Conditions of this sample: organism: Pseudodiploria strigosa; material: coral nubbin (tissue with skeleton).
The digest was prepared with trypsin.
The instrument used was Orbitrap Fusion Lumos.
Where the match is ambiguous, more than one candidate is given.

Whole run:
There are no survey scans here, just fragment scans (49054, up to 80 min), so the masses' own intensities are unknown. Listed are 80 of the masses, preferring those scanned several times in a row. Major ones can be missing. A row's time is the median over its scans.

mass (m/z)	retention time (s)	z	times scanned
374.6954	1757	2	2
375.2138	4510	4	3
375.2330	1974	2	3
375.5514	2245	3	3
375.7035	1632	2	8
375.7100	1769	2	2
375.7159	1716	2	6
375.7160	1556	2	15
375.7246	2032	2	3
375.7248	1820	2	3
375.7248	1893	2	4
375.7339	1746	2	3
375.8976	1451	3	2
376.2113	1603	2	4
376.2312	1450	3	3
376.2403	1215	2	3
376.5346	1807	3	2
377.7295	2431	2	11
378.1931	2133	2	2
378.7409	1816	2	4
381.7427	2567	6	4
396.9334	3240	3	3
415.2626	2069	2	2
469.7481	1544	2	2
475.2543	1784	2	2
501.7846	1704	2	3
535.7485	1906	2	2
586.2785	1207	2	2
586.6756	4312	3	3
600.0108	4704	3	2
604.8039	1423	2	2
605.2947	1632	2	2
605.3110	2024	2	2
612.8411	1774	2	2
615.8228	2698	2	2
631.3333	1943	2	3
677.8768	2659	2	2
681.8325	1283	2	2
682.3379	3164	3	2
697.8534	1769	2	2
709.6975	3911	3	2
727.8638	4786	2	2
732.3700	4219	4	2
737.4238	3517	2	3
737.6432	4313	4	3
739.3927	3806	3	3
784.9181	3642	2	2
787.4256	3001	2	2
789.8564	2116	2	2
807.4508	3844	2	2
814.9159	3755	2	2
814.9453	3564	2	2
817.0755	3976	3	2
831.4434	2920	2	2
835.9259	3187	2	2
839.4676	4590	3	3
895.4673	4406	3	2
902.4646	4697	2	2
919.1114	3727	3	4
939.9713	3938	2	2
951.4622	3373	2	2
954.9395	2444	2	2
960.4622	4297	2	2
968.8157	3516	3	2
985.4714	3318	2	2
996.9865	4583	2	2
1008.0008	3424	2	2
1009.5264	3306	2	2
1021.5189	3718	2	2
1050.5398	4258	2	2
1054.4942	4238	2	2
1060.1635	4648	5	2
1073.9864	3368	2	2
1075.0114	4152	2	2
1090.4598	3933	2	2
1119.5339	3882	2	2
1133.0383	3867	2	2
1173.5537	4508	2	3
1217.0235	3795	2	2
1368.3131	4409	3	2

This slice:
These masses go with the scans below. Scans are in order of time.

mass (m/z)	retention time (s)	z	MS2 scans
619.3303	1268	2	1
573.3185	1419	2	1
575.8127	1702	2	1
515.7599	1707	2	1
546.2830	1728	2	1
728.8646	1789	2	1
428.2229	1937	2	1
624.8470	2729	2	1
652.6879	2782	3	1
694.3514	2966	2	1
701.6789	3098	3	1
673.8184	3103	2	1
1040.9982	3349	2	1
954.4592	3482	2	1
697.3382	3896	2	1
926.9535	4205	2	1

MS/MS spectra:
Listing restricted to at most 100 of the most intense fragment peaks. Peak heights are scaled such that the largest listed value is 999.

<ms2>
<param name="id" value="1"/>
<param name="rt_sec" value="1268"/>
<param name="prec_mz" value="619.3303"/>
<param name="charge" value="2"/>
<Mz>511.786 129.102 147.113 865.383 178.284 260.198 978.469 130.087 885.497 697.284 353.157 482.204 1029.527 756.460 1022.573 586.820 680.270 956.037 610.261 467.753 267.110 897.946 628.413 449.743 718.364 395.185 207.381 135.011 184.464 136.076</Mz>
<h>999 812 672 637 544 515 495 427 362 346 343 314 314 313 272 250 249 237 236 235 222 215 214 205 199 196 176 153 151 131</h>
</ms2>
Top hit: SQHEQSPAIIK - 0.99
Assignments:
129.102  y1-H2O
130.087  y1-NH3
147.113  y1
260.198  y2
267.110  internal HE
353.157  b3
482.204  b4
511.786  y9^2+
610.261  b5
628.413  y6
680.270  b6-NH3
697.284  b6
756.460  y7
865.383  b8
885.497  y8
978.469  b9
1022.573  y9

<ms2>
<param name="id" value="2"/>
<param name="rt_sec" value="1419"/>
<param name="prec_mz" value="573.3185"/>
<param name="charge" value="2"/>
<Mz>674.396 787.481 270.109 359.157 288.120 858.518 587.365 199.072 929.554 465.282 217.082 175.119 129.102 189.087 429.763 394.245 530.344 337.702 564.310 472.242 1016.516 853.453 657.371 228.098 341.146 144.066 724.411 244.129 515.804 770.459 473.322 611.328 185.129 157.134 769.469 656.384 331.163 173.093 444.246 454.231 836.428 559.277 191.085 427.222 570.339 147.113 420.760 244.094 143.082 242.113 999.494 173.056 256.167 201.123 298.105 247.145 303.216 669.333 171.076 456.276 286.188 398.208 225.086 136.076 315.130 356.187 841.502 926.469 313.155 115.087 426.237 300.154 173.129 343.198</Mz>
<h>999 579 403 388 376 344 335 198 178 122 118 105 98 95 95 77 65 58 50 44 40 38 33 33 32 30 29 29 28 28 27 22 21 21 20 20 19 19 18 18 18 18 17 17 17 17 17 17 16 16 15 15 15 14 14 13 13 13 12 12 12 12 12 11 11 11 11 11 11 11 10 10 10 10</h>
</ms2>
Top hit: DTAALSGGGLKR - 0.99
Assignments:
115.087  internal AA-CO
143.082  internal AA
157.134  internal AL-CO
173.093  internal TA
173.129  internal LS-CO
175.119  y1
185.129  internal AL
189.087  a2
199.072  b2-H2O
201.123  internal LS
217.082  b2
244.129  internal TAA
256.167  internal AAL
270.109  b3-H2O
286.188  y2-NH3
288.120  b3
303.216  y2
331.163  a4
337.702  y7^2+
341.146  b4-H2O
343.198  internal AALS
359.157  b4
394.245  y8^2+
420.760  y9-H2O^2+
429.763  y9^2+
444.246  a5
454.231  b5-H2O
456.276  y10-H2O^2+
465.282  y10^2+
472.242  b5
473.322  y4
515.804  y11^2+
530.344  y5
559.277  b6
564.310  precursor-H2O^2+
570.339  y6-NH3
587.365  y6
656.384  y7-H2O
657.371  y7-NH3
674.396  y7
769.469  y8-H2O
770.459  y8-NH3
787.481  y8
858.518  y9
929.554  y10

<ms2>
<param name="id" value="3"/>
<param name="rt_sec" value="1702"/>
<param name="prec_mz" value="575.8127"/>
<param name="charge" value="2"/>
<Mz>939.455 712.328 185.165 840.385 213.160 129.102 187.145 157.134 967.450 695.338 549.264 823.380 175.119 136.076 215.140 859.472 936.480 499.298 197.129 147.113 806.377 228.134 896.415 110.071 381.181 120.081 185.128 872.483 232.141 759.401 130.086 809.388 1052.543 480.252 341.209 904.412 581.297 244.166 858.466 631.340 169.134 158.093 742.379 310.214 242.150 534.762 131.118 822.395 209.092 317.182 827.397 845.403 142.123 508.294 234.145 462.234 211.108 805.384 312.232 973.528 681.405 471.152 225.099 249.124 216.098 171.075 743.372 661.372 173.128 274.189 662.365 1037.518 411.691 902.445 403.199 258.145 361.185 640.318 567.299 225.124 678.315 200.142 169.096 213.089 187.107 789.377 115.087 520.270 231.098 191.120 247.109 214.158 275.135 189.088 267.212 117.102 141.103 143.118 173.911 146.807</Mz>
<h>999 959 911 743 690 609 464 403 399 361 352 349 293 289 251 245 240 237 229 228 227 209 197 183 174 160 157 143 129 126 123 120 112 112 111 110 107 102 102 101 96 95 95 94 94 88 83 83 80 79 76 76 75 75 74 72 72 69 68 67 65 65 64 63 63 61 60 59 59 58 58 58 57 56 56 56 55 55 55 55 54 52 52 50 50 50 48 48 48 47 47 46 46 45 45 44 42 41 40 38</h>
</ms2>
Top hit: LTLQNTVM(ox)SK - 0.99
Assignments:
129.102  y1-H2O
130.086  y1-NH3
147.113  y1
187.145  a2
197.129  b2-H2O
215.140  b2
234.145  y2
310.214  b3-H2O
317.182  y3-CH4SO
381.181  y3
403.199  y7-H2O^2+
462.234  y4-H2O
480.252  y4
567.299  precursor-NH3^2+
581.297  y5
631.340  y6-CH4SO
678.315  y6-NH3
695.338  y6
759.401  y7-CH4SO
805.384  y7-H2O
806.377  y7-NH3
872.483  y8-CH4SO
936.480  y8
973.528  y9-CH4SO

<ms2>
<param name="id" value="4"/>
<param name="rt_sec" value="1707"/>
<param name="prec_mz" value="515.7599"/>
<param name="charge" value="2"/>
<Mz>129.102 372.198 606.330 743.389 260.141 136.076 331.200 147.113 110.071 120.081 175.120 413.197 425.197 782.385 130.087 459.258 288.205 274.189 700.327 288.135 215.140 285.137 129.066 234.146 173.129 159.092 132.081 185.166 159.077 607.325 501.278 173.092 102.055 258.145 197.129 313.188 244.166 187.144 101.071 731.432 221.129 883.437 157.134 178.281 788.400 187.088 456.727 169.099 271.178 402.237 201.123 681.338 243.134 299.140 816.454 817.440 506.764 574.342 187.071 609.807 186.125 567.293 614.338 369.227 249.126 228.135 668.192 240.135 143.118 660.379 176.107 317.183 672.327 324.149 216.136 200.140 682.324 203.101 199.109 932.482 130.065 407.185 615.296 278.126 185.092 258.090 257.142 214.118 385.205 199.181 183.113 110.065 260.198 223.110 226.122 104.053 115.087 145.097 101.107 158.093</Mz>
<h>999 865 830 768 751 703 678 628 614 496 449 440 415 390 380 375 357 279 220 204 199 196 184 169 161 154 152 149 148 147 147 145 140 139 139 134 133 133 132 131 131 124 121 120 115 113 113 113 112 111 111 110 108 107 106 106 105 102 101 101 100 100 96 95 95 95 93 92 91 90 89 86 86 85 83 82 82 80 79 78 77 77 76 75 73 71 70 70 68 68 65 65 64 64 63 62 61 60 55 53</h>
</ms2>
Top hit: no confident match

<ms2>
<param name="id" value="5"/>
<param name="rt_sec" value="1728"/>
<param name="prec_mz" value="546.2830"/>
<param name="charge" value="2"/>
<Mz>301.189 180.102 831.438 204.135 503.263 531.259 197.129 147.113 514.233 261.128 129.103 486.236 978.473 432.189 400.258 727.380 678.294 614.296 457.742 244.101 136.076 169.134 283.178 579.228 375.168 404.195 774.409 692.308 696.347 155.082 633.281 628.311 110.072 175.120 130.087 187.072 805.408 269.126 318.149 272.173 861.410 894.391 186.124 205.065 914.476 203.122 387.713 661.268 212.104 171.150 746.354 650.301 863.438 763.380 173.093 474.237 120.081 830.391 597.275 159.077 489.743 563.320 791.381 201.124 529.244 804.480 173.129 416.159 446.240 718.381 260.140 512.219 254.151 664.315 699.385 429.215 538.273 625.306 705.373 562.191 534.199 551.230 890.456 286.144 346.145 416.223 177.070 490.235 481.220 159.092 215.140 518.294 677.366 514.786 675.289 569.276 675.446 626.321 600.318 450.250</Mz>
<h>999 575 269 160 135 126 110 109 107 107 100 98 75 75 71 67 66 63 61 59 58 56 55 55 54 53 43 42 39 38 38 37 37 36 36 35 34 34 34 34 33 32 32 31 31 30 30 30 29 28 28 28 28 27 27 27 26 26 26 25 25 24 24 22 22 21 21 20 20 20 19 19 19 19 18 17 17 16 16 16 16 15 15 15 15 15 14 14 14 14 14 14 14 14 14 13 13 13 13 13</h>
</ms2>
Top hit: IM(ox)GPNYVPGK - 0.99
Assignments:
129.103  y1-H2O
130.087  y1-NH3
136.076  imm. Y
147.113  y1
186.124  y2-H2O
197.129  b2-CH4SO
204.135  y2
254.151  b3-CH4SO
261.128  b2
269.126  internal GPN
283.178  y3-H2O
301.189  y3
318.149  b3
375.168  internal PNY
387.713  y7^2+
400.258  y4
416.159  internal M(ox)GPN
416.223  y8^2+
432.189  internal GPNY
457.742  y9-CH4SO^2+
474.237  internal PNYV
489.743  y9^2+
512.219  b5-NH3
529.244  b5
563.320  y5
628.311  b6-CH4SO
664.315  a6
675.289  b6-NH3
677.366  y6
692.308  b6
727.380  b7-CH4SO
763.380  a7
774.409  y7
791.381  b7
831.438  y8
914.476  y9-CH4SO
978.473  y9

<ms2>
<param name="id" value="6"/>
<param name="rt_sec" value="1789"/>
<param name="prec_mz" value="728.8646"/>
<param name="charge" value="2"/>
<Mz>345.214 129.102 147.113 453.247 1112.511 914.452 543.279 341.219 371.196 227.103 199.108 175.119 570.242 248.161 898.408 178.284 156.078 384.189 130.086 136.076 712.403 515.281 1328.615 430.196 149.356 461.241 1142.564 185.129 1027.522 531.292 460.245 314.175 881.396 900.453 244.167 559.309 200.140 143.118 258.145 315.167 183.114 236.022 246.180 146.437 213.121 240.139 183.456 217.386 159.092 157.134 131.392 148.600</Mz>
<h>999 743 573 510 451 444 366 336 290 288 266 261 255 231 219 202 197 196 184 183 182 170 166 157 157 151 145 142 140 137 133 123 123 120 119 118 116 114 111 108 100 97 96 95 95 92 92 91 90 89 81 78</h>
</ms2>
Top hit: KGDELPEEVDPTK - 0.98
Assignments:
129.102  y1-H2O
130.086  y1-NH3
147.113  y1
248.161  y2
345.214  y3
430.196  b4
460.245  y4
515.281  a5
543.279  b5
559.309  y5
570.242  internal PEEVD
881.396  b8-NH3
898.408  b8
914.452  y8
1027.522  y9
1112.511  b10
1328.615  y12

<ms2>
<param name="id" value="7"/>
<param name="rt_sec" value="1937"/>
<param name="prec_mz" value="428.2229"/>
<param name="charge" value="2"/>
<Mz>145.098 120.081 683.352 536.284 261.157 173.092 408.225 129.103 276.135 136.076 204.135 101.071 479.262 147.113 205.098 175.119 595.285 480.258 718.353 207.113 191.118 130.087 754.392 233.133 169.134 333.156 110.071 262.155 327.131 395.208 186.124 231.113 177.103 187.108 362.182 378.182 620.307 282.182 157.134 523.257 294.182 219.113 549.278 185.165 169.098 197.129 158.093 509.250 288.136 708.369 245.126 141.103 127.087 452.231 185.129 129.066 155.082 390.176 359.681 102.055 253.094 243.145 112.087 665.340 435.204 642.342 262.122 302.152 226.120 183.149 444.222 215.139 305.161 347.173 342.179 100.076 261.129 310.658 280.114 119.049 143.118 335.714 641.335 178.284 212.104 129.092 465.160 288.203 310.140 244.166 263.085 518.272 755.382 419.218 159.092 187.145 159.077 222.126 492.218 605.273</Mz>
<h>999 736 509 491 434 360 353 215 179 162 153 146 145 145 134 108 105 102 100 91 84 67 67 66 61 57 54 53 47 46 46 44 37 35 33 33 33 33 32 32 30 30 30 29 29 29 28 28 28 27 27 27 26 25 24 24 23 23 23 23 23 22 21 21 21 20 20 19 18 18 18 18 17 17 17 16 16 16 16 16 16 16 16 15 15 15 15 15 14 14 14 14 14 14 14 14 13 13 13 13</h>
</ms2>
Top hit: TAFGAFGGK - 0.99
Assignments:
101.071  internal GA-CO
120.081  imm. F
129.066  internal GA
129.103  y1-H2O
130.087  y1-NH3
145.098  a2
147.113  y1
155.082  b2-H2O
173.092  b2
177.103  internal FG-CO
186.124  y2-H2O
187.108  y2-NH3
191.118  internal AF-CO
204.135  y2
205.098  internal FG
219.113  internal AF
243.145  y3-H2O
261.157  y3
276.135  internal AFG
302.152  b3-H2O
333.156  internal GAFG
342.179  y7^2+
347.173  internal AFGA
408.225  y4
419.218  precursor-H2O^2+
479.262  y5
536.284  y6
595.285  b6
683.352  y7
754.392  y8

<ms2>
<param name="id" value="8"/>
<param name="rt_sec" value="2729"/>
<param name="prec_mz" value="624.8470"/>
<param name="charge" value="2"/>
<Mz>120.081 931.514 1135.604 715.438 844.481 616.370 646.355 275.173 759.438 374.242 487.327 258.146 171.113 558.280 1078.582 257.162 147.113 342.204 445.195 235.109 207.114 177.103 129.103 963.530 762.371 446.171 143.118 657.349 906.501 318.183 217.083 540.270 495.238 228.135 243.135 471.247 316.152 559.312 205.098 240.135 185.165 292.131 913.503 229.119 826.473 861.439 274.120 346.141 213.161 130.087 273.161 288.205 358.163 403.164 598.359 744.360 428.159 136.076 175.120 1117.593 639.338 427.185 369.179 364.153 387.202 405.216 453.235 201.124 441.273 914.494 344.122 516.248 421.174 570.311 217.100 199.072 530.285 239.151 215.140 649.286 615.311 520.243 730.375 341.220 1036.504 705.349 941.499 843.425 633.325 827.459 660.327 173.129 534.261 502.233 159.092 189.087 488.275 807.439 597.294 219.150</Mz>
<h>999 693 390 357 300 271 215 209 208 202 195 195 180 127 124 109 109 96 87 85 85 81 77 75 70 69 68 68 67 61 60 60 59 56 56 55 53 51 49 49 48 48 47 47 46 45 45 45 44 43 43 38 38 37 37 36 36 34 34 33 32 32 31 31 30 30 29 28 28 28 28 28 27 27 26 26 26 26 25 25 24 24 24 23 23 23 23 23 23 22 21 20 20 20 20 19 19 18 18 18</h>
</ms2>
Top hit: LGFSEVELVQK - 0.99
Assignments:
120.081  imm. F
129.103  y1-H2O
130.087  y1-NH3
143.118  a2
147.113  y1
171.113  b2
177.103  internal GF-CO
185.165  internal LV-CO
189.087  internal SE-CO
199.072  internal SE-H2O
201.124  internal EV-CO
205.098  internal GF
207.114  internal FS-CO
213.161  internal LV
215.140  internal EL-CO
217.083  internal SE
217.100  internal FS-H2O
228.135  internal VQ
229.119  internal EV
235.109  internal FS
243.135  internal EL
257.162  y2-H2O
258.146  y2-NH3
274.120  internal GFS-H2O
275.173  y2
292.131  internal GFS
316.152  internal SEV
318.183  b3
341.220  internal LVQ
342.204  internal VEL
346.141  internal FSE-H2O
358.163  internal EVE
364.153  internal FSE
374.242  y3
387.202  b4-H2O
405.216  b4
421.174  internal GFSE
441.273  internal VELV
445.195  internal SEVE
471.247  internal EVEL
487.327  y4
516.248  b5-H2O
534.261  b5
598.359  y5-H2O
615.311  b6-H2O
616.370  y5
633.325  b6
715.438  y6
744.360  b7-H2O
762.371  b7
826.473  y7-H2O
827.459  y7-NH3
844.481  y7
913.503  y8-H2O
914.494  y8-NH3
931.514  y8
1078.582  y9
1117.593  y10-H2O
1135.604  y10
Likely interfering peptide: DGNGFISAAELR/2 at m/z 625.31, with y1 175.120, y2 288.205, b4 344.122, y6 646.355, y7 759.438, y9 963.530

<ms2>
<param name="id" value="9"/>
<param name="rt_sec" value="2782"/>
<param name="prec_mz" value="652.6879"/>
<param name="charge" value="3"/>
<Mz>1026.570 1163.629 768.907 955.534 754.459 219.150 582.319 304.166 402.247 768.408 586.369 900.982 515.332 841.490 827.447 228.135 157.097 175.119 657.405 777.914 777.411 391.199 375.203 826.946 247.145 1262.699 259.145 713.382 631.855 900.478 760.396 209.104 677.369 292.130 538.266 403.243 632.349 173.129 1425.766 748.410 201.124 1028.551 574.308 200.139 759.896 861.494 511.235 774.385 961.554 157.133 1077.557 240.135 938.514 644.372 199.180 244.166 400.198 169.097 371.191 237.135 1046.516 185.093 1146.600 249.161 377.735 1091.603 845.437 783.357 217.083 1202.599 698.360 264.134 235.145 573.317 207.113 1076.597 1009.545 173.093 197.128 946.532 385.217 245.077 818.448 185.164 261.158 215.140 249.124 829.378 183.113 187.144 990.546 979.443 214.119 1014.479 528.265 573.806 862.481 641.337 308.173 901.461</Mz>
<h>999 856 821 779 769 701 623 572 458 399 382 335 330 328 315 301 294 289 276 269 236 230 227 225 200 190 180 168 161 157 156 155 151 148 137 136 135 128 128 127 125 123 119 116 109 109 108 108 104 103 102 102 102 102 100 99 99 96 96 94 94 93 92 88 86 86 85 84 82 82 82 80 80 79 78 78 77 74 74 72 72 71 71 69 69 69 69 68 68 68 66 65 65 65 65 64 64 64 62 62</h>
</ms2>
Top hit: GVFVQYVHANSPAALGGLR - 0.99
Assignments:
157.097  b2
169.097  internal PA
175.119  y1
185.093  internal SP
200.139  internal VQ-CO
209.104  internal HA
219.150  internal VF-CO
228.135  internal VQ
237.135  internal VH
240.135  internal PAA
247.145  internal VF
264.134  internal QY-CO
292.130  internal QY
304.166  b3
308.173  internal VHA
375.203  internal FVQ
377.735  y8^2+
391.199  internal VQY
400.198  internal YVH
402.247  y4
515.332  y5
538.266  internal FVQY
573.317  y12-H2O^2+
573.806  y12-NH3^2+
582.319  y12^2+
586.369  y6
631.855  y13^2+
657.405  y7
713.382  y14^2+
754.459  y8
768.408  y15-H2O^2+
768.907  b15-H2O^2+
777.411  y15^2+
777.914  b15^2+
826.946  y16^2+
827.447  y16^2+ iso1
841.490  y9
900.478  y17^2+
900.982  y17^2+ iso1
938.514  y10-NH3
955.534  y10
1009.545  y11-NH3
1026.570  y11
1146.600  y12-NH3
1163.629  y12
1202.599  b11
1262.699  y13
1425.766  y14

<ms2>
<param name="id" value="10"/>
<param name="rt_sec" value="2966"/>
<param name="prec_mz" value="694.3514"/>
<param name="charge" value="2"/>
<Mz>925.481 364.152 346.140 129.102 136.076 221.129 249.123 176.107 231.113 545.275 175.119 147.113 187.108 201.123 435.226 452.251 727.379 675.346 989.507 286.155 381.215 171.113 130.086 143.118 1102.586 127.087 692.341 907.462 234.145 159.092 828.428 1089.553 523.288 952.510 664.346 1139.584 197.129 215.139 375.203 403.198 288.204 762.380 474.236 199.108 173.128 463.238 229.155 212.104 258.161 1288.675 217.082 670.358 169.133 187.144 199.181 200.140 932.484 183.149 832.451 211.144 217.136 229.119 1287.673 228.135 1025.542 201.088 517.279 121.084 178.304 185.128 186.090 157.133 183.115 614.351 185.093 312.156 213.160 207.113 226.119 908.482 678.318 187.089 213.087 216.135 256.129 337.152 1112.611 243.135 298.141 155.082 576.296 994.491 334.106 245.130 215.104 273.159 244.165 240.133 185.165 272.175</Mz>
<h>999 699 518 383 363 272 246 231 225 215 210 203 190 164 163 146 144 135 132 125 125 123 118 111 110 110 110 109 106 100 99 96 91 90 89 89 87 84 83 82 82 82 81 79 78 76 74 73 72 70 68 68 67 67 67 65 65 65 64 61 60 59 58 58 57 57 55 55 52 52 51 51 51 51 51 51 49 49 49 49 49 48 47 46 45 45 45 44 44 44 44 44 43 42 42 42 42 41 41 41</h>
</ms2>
Top hit: FTDVPTGFAAFSK - 0.99
Assignments:
129.102  y1-H2O
130.086  y1-NH3
147.113  y1
169.133  internal VP-CO
171.113  internal PT-CO
187.108  internal DV-CO
197.129  internal VP
199.108  internal PT
215.104  internal DV
216.135  y2-H2O
217.082  internal TD
221.129  a2
231.113  b2-H2O
234.145  y2
249.123  b2
256.129  internal PTG
312.156  internal DVP
346.140  b3-H2O
364.152  b3
381.215  y3
403.198  internal PTGF
435.226  y4-NH3
452.251  y4
463.238  y9^2+
474.236  internal PTGFA
523.288  y5
545.275  internal PTGFAA
670.358  y6
727.379  y7
828.428  y8
907.462  y9-H2O
925.481  y9
1139.584  y11

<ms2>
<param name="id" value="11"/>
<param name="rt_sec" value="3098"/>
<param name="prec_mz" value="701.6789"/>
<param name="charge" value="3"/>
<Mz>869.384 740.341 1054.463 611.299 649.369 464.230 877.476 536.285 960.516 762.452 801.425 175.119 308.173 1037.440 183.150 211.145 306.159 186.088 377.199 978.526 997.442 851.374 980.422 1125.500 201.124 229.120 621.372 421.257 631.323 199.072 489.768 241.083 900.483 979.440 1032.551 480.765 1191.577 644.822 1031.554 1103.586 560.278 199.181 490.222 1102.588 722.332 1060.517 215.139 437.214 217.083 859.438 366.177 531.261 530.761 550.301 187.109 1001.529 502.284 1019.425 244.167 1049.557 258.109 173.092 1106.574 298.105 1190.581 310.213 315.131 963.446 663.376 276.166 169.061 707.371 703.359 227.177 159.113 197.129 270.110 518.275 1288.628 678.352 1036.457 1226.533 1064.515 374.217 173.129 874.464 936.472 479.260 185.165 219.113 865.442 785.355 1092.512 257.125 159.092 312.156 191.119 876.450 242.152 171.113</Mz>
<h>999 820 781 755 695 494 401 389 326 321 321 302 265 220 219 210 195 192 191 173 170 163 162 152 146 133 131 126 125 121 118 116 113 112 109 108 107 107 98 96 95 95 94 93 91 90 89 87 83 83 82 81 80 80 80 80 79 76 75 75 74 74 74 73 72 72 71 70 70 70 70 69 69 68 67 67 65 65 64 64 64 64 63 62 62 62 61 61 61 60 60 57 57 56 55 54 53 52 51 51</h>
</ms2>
Top hit: VAHLDILDTAGQEEFSAMR - 0.99
Assignments:
171.113  b2
173.092  internal TA
175.119  y1
186.088  internal GQ
199.072  internal DT-H2O
199.181  internal IL-CO
201.124  internal LD-CO
217.083  internal DT
227.177  internal IL
229.120  internal LD
257.125  internal AGQ
258.109  internal QE
306.159  y2
308.173  b3
315.131  internal GQE
366.177  internal HLD
377.199  y3
421.257  b4
437.214  internal AHLD
464.230  y4
479.260  internal HLDI
480.765  b9-H2O^2+
489.768  b9^2+
490.222  y8-H2O^2+
518.275  b5-H2O
536.285  b5
611.299  y5
621.372  a6
649.369  b6
722.332  y6-H2O
740.341  y6
762.452  b7
851.374  y7-H2O
869.384  y7
877.476  b8
960.516  b9-H2O
978.526  b9
979.440  y8-H2O
980.422  y8-NH3
997.442  y8
1031.554  b10-H2O
1032.551  b10-H2O iso1
1036.457  y9-H2O
1037.440  y9-NH3
1049.557  b10
1054.463  y9
1125.500  y10

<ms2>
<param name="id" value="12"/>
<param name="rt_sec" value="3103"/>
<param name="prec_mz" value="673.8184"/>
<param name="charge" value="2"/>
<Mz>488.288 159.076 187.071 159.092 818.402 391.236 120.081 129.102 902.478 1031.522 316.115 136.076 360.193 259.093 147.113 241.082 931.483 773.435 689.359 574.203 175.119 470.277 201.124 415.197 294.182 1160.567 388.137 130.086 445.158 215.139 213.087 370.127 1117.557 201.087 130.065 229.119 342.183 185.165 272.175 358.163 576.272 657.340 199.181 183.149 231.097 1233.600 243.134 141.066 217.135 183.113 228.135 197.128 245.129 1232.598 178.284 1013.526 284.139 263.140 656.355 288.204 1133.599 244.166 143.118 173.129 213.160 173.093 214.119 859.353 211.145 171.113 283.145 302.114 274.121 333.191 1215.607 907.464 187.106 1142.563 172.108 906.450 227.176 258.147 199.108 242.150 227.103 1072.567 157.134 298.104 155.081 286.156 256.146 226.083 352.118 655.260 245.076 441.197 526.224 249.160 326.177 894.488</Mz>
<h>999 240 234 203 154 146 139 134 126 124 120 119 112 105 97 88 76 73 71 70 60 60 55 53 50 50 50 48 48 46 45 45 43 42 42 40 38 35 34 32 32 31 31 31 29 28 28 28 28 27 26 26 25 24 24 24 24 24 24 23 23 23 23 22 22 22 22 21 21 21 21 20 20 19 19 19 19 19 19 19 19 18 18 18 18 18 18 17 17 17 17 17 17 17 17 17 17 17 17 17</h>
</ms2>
Top hit: Q(deam)GEEEDAEVIVK - 0.55
Assignments:
129.102  y1-H2O
130.086  y1-NH3
147.113  y1
159.076  a2
187.071  b2
298.104  b3-H2O
316.115  b3
370.127  internal EEE-H2O
388.137  internal EEE
445.158  b4
574.203  b5
773.435  y7
902.478  y8
1013.526  y9-H2O
1031.522  y9
1142.563  y10-H2O
1160.567  y10

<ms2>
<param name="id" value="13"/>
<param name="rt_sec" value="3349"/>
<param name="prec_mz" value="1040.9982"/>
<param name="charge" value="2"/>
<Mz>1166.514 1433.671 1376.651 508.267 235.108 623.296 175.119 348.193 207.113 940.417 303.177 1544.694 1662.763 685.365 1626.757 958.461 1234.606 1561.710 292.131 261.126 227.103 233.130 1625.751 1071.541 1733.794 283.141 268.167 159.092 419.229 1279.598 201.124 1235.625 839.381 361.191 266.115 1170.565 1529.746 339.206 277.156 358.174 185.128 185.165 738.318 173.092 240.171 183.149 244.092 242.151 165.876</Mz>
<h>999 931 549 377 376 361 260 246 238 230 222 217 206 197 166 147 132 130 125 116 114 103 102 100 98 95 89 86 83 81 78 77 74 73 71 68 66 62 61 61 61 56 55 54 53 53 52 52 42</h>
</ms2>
Top hit: AYIATQGPLPDTTEDFWR - 0.90
Assignments:
159.092  imm. W
173.092  internal AT
175.119  y1
185.128  internal IA
207.113  a2
235.108  b2
268.167  internal GPL
277.156  internal YI
283.141  internal QGP
348.193  b3
358.174  internal ATQG
419.229  b4
508.267  y3
623.296  y4
1166.514  y9
1279.598  y10
1376.651  y11
1433.671  y12
1544.694  y13-NH3

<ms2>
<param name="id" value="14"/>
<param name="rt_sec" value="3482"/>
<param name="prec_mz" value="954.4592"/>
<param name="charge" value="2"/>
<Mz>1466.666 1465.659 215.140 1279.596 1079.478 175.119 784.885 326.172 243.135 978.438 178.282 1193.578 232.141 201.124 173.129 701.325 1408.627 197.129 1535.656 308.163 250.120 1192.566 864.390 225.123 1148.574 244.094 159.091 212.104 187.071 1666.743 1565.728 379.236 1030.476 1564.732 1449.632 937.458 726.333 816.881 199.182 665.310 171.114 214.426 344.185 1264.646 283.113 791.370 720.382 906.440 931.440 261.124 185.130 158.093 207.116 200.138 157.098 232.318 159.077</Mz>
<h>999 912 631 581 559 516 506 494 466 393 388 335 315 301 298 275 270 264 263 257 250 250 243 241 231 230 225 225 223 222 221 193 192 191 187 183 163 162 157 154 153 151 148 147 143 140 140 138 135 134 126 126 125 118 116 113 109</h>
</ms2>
Top hit: unidentified

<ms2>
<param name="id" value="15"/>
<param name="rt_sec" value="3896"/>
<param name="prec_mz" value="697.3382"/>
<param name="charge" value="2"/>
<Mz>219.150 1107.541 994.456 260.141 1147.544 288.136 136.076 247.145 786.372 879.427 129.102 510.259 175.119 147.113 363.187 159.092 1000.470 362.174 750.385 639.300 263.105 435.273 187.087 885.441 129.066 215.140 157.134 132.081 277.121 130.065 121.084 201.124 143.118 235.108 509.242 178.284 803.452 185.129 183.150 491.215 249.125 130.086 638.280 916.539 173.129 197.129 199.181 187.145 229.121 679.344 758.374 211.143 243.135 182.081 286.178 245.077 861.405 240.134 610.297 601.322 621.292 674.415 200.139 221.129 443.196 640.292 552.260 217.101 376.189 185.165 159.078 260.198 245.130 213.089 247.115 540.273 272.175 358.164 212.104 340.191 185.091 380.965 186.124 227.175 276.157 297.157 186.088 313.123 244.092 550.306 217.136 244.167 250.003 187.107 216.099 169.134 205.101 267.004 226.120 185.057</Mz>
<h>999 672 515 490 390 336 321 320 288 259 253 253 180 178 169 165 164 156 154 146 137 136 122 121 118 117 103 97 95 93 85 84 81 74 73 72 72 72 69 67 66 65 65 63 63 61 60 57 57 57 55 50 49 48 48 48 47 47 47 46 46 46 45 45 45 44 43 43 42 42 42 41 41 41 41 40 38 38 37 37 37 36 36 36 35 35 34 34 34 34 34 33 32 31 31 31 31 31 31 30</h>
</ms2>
Top hit: FVFDVFEFTDK - 0.99
Assignments:
129.102  y1-H2O
130.086  y1-NH3
147.113  y1
219.150  a2
247.145  b2
362.174  internal VFD
363.187  y3
376.189  internal VFE
491.215  internal DVFE
509.242  b4
510.259  y4
621.292  y5-H2O
639.300  y5
786.372  y6
885.441  y7
1000.470  y8
1147.544  y9

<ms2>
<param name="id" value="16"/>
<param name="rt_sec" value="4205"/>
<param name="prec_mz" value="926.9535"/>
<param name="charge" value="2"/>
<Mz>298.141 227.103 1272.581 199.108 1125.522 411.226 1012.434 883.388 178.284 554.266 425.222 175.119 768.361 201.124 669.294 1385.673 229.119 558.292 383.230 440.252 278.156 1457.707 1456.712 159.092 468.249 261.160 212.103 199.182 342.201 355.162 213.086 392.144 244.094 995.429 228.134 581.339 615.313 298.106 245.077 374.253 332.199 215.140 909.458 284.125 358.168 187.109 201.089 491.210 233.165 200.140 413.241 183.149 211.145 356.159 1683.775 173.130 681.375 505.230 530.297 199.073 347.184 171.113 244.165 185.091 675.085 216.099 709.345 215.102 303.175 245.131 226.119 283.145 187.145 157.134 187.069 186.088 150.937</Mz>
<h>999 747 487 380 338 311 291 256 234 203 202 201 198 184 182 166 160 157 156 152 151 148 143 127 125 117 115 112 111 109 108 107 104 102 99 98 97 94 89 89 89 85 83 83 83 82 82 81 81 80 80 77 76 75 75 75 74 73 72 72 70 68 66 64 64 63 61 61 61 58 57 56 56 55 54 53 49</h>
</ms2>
Top hit: GIPEALFLEDVDEFMK - 0.90
Assignments:
171.113  b2
278.156  y2
298.141  internal PEA
332.199  internal ALF
392.144  internal DEF
411.226  internal IPEA
425.222  y3
440.252  a5
468.249  b5
505.230  internal FLED
554.266  y4
558.292  internal PEALF
581.339  b6
669.294  y5
768.361  y6
883.388  y7
1012.434  y8
1125.522  y9
1272.581  y10
1385.673  y11
1456.712  y12
1457.707  y12 iso1

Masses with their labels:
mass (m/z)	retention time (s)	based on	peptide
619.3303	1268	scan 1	SQHEQSPAIIK
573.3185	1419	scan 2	DTAALSGGGLKR
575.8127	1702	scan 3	LTLQNTVM(ox)SK
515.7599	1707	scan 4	unknown
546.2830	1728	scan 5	IM(ox)GPNYVPGK
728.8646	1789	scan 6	KGDELPEEVDPTK
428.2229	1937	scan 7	TAFGAFGGK
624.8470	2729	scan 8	LGFSEVELVQK
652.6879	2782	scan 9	GVFVQYVHANSPAALGGLR
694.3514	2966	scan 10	FTDVPTGFAAFSK
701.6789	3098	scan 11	VAHLDILDTAGQEEFSAMR
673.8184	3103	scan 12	Q(deam)GEEEDAEVIVK (uncertain)
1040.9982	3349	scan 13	AYIATQGPLPDTTEDFWR
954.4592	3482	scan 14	unknown
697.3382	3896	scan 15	FVFDVFEFTDK
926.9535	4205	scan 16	GIPEALFLEDVDEFMK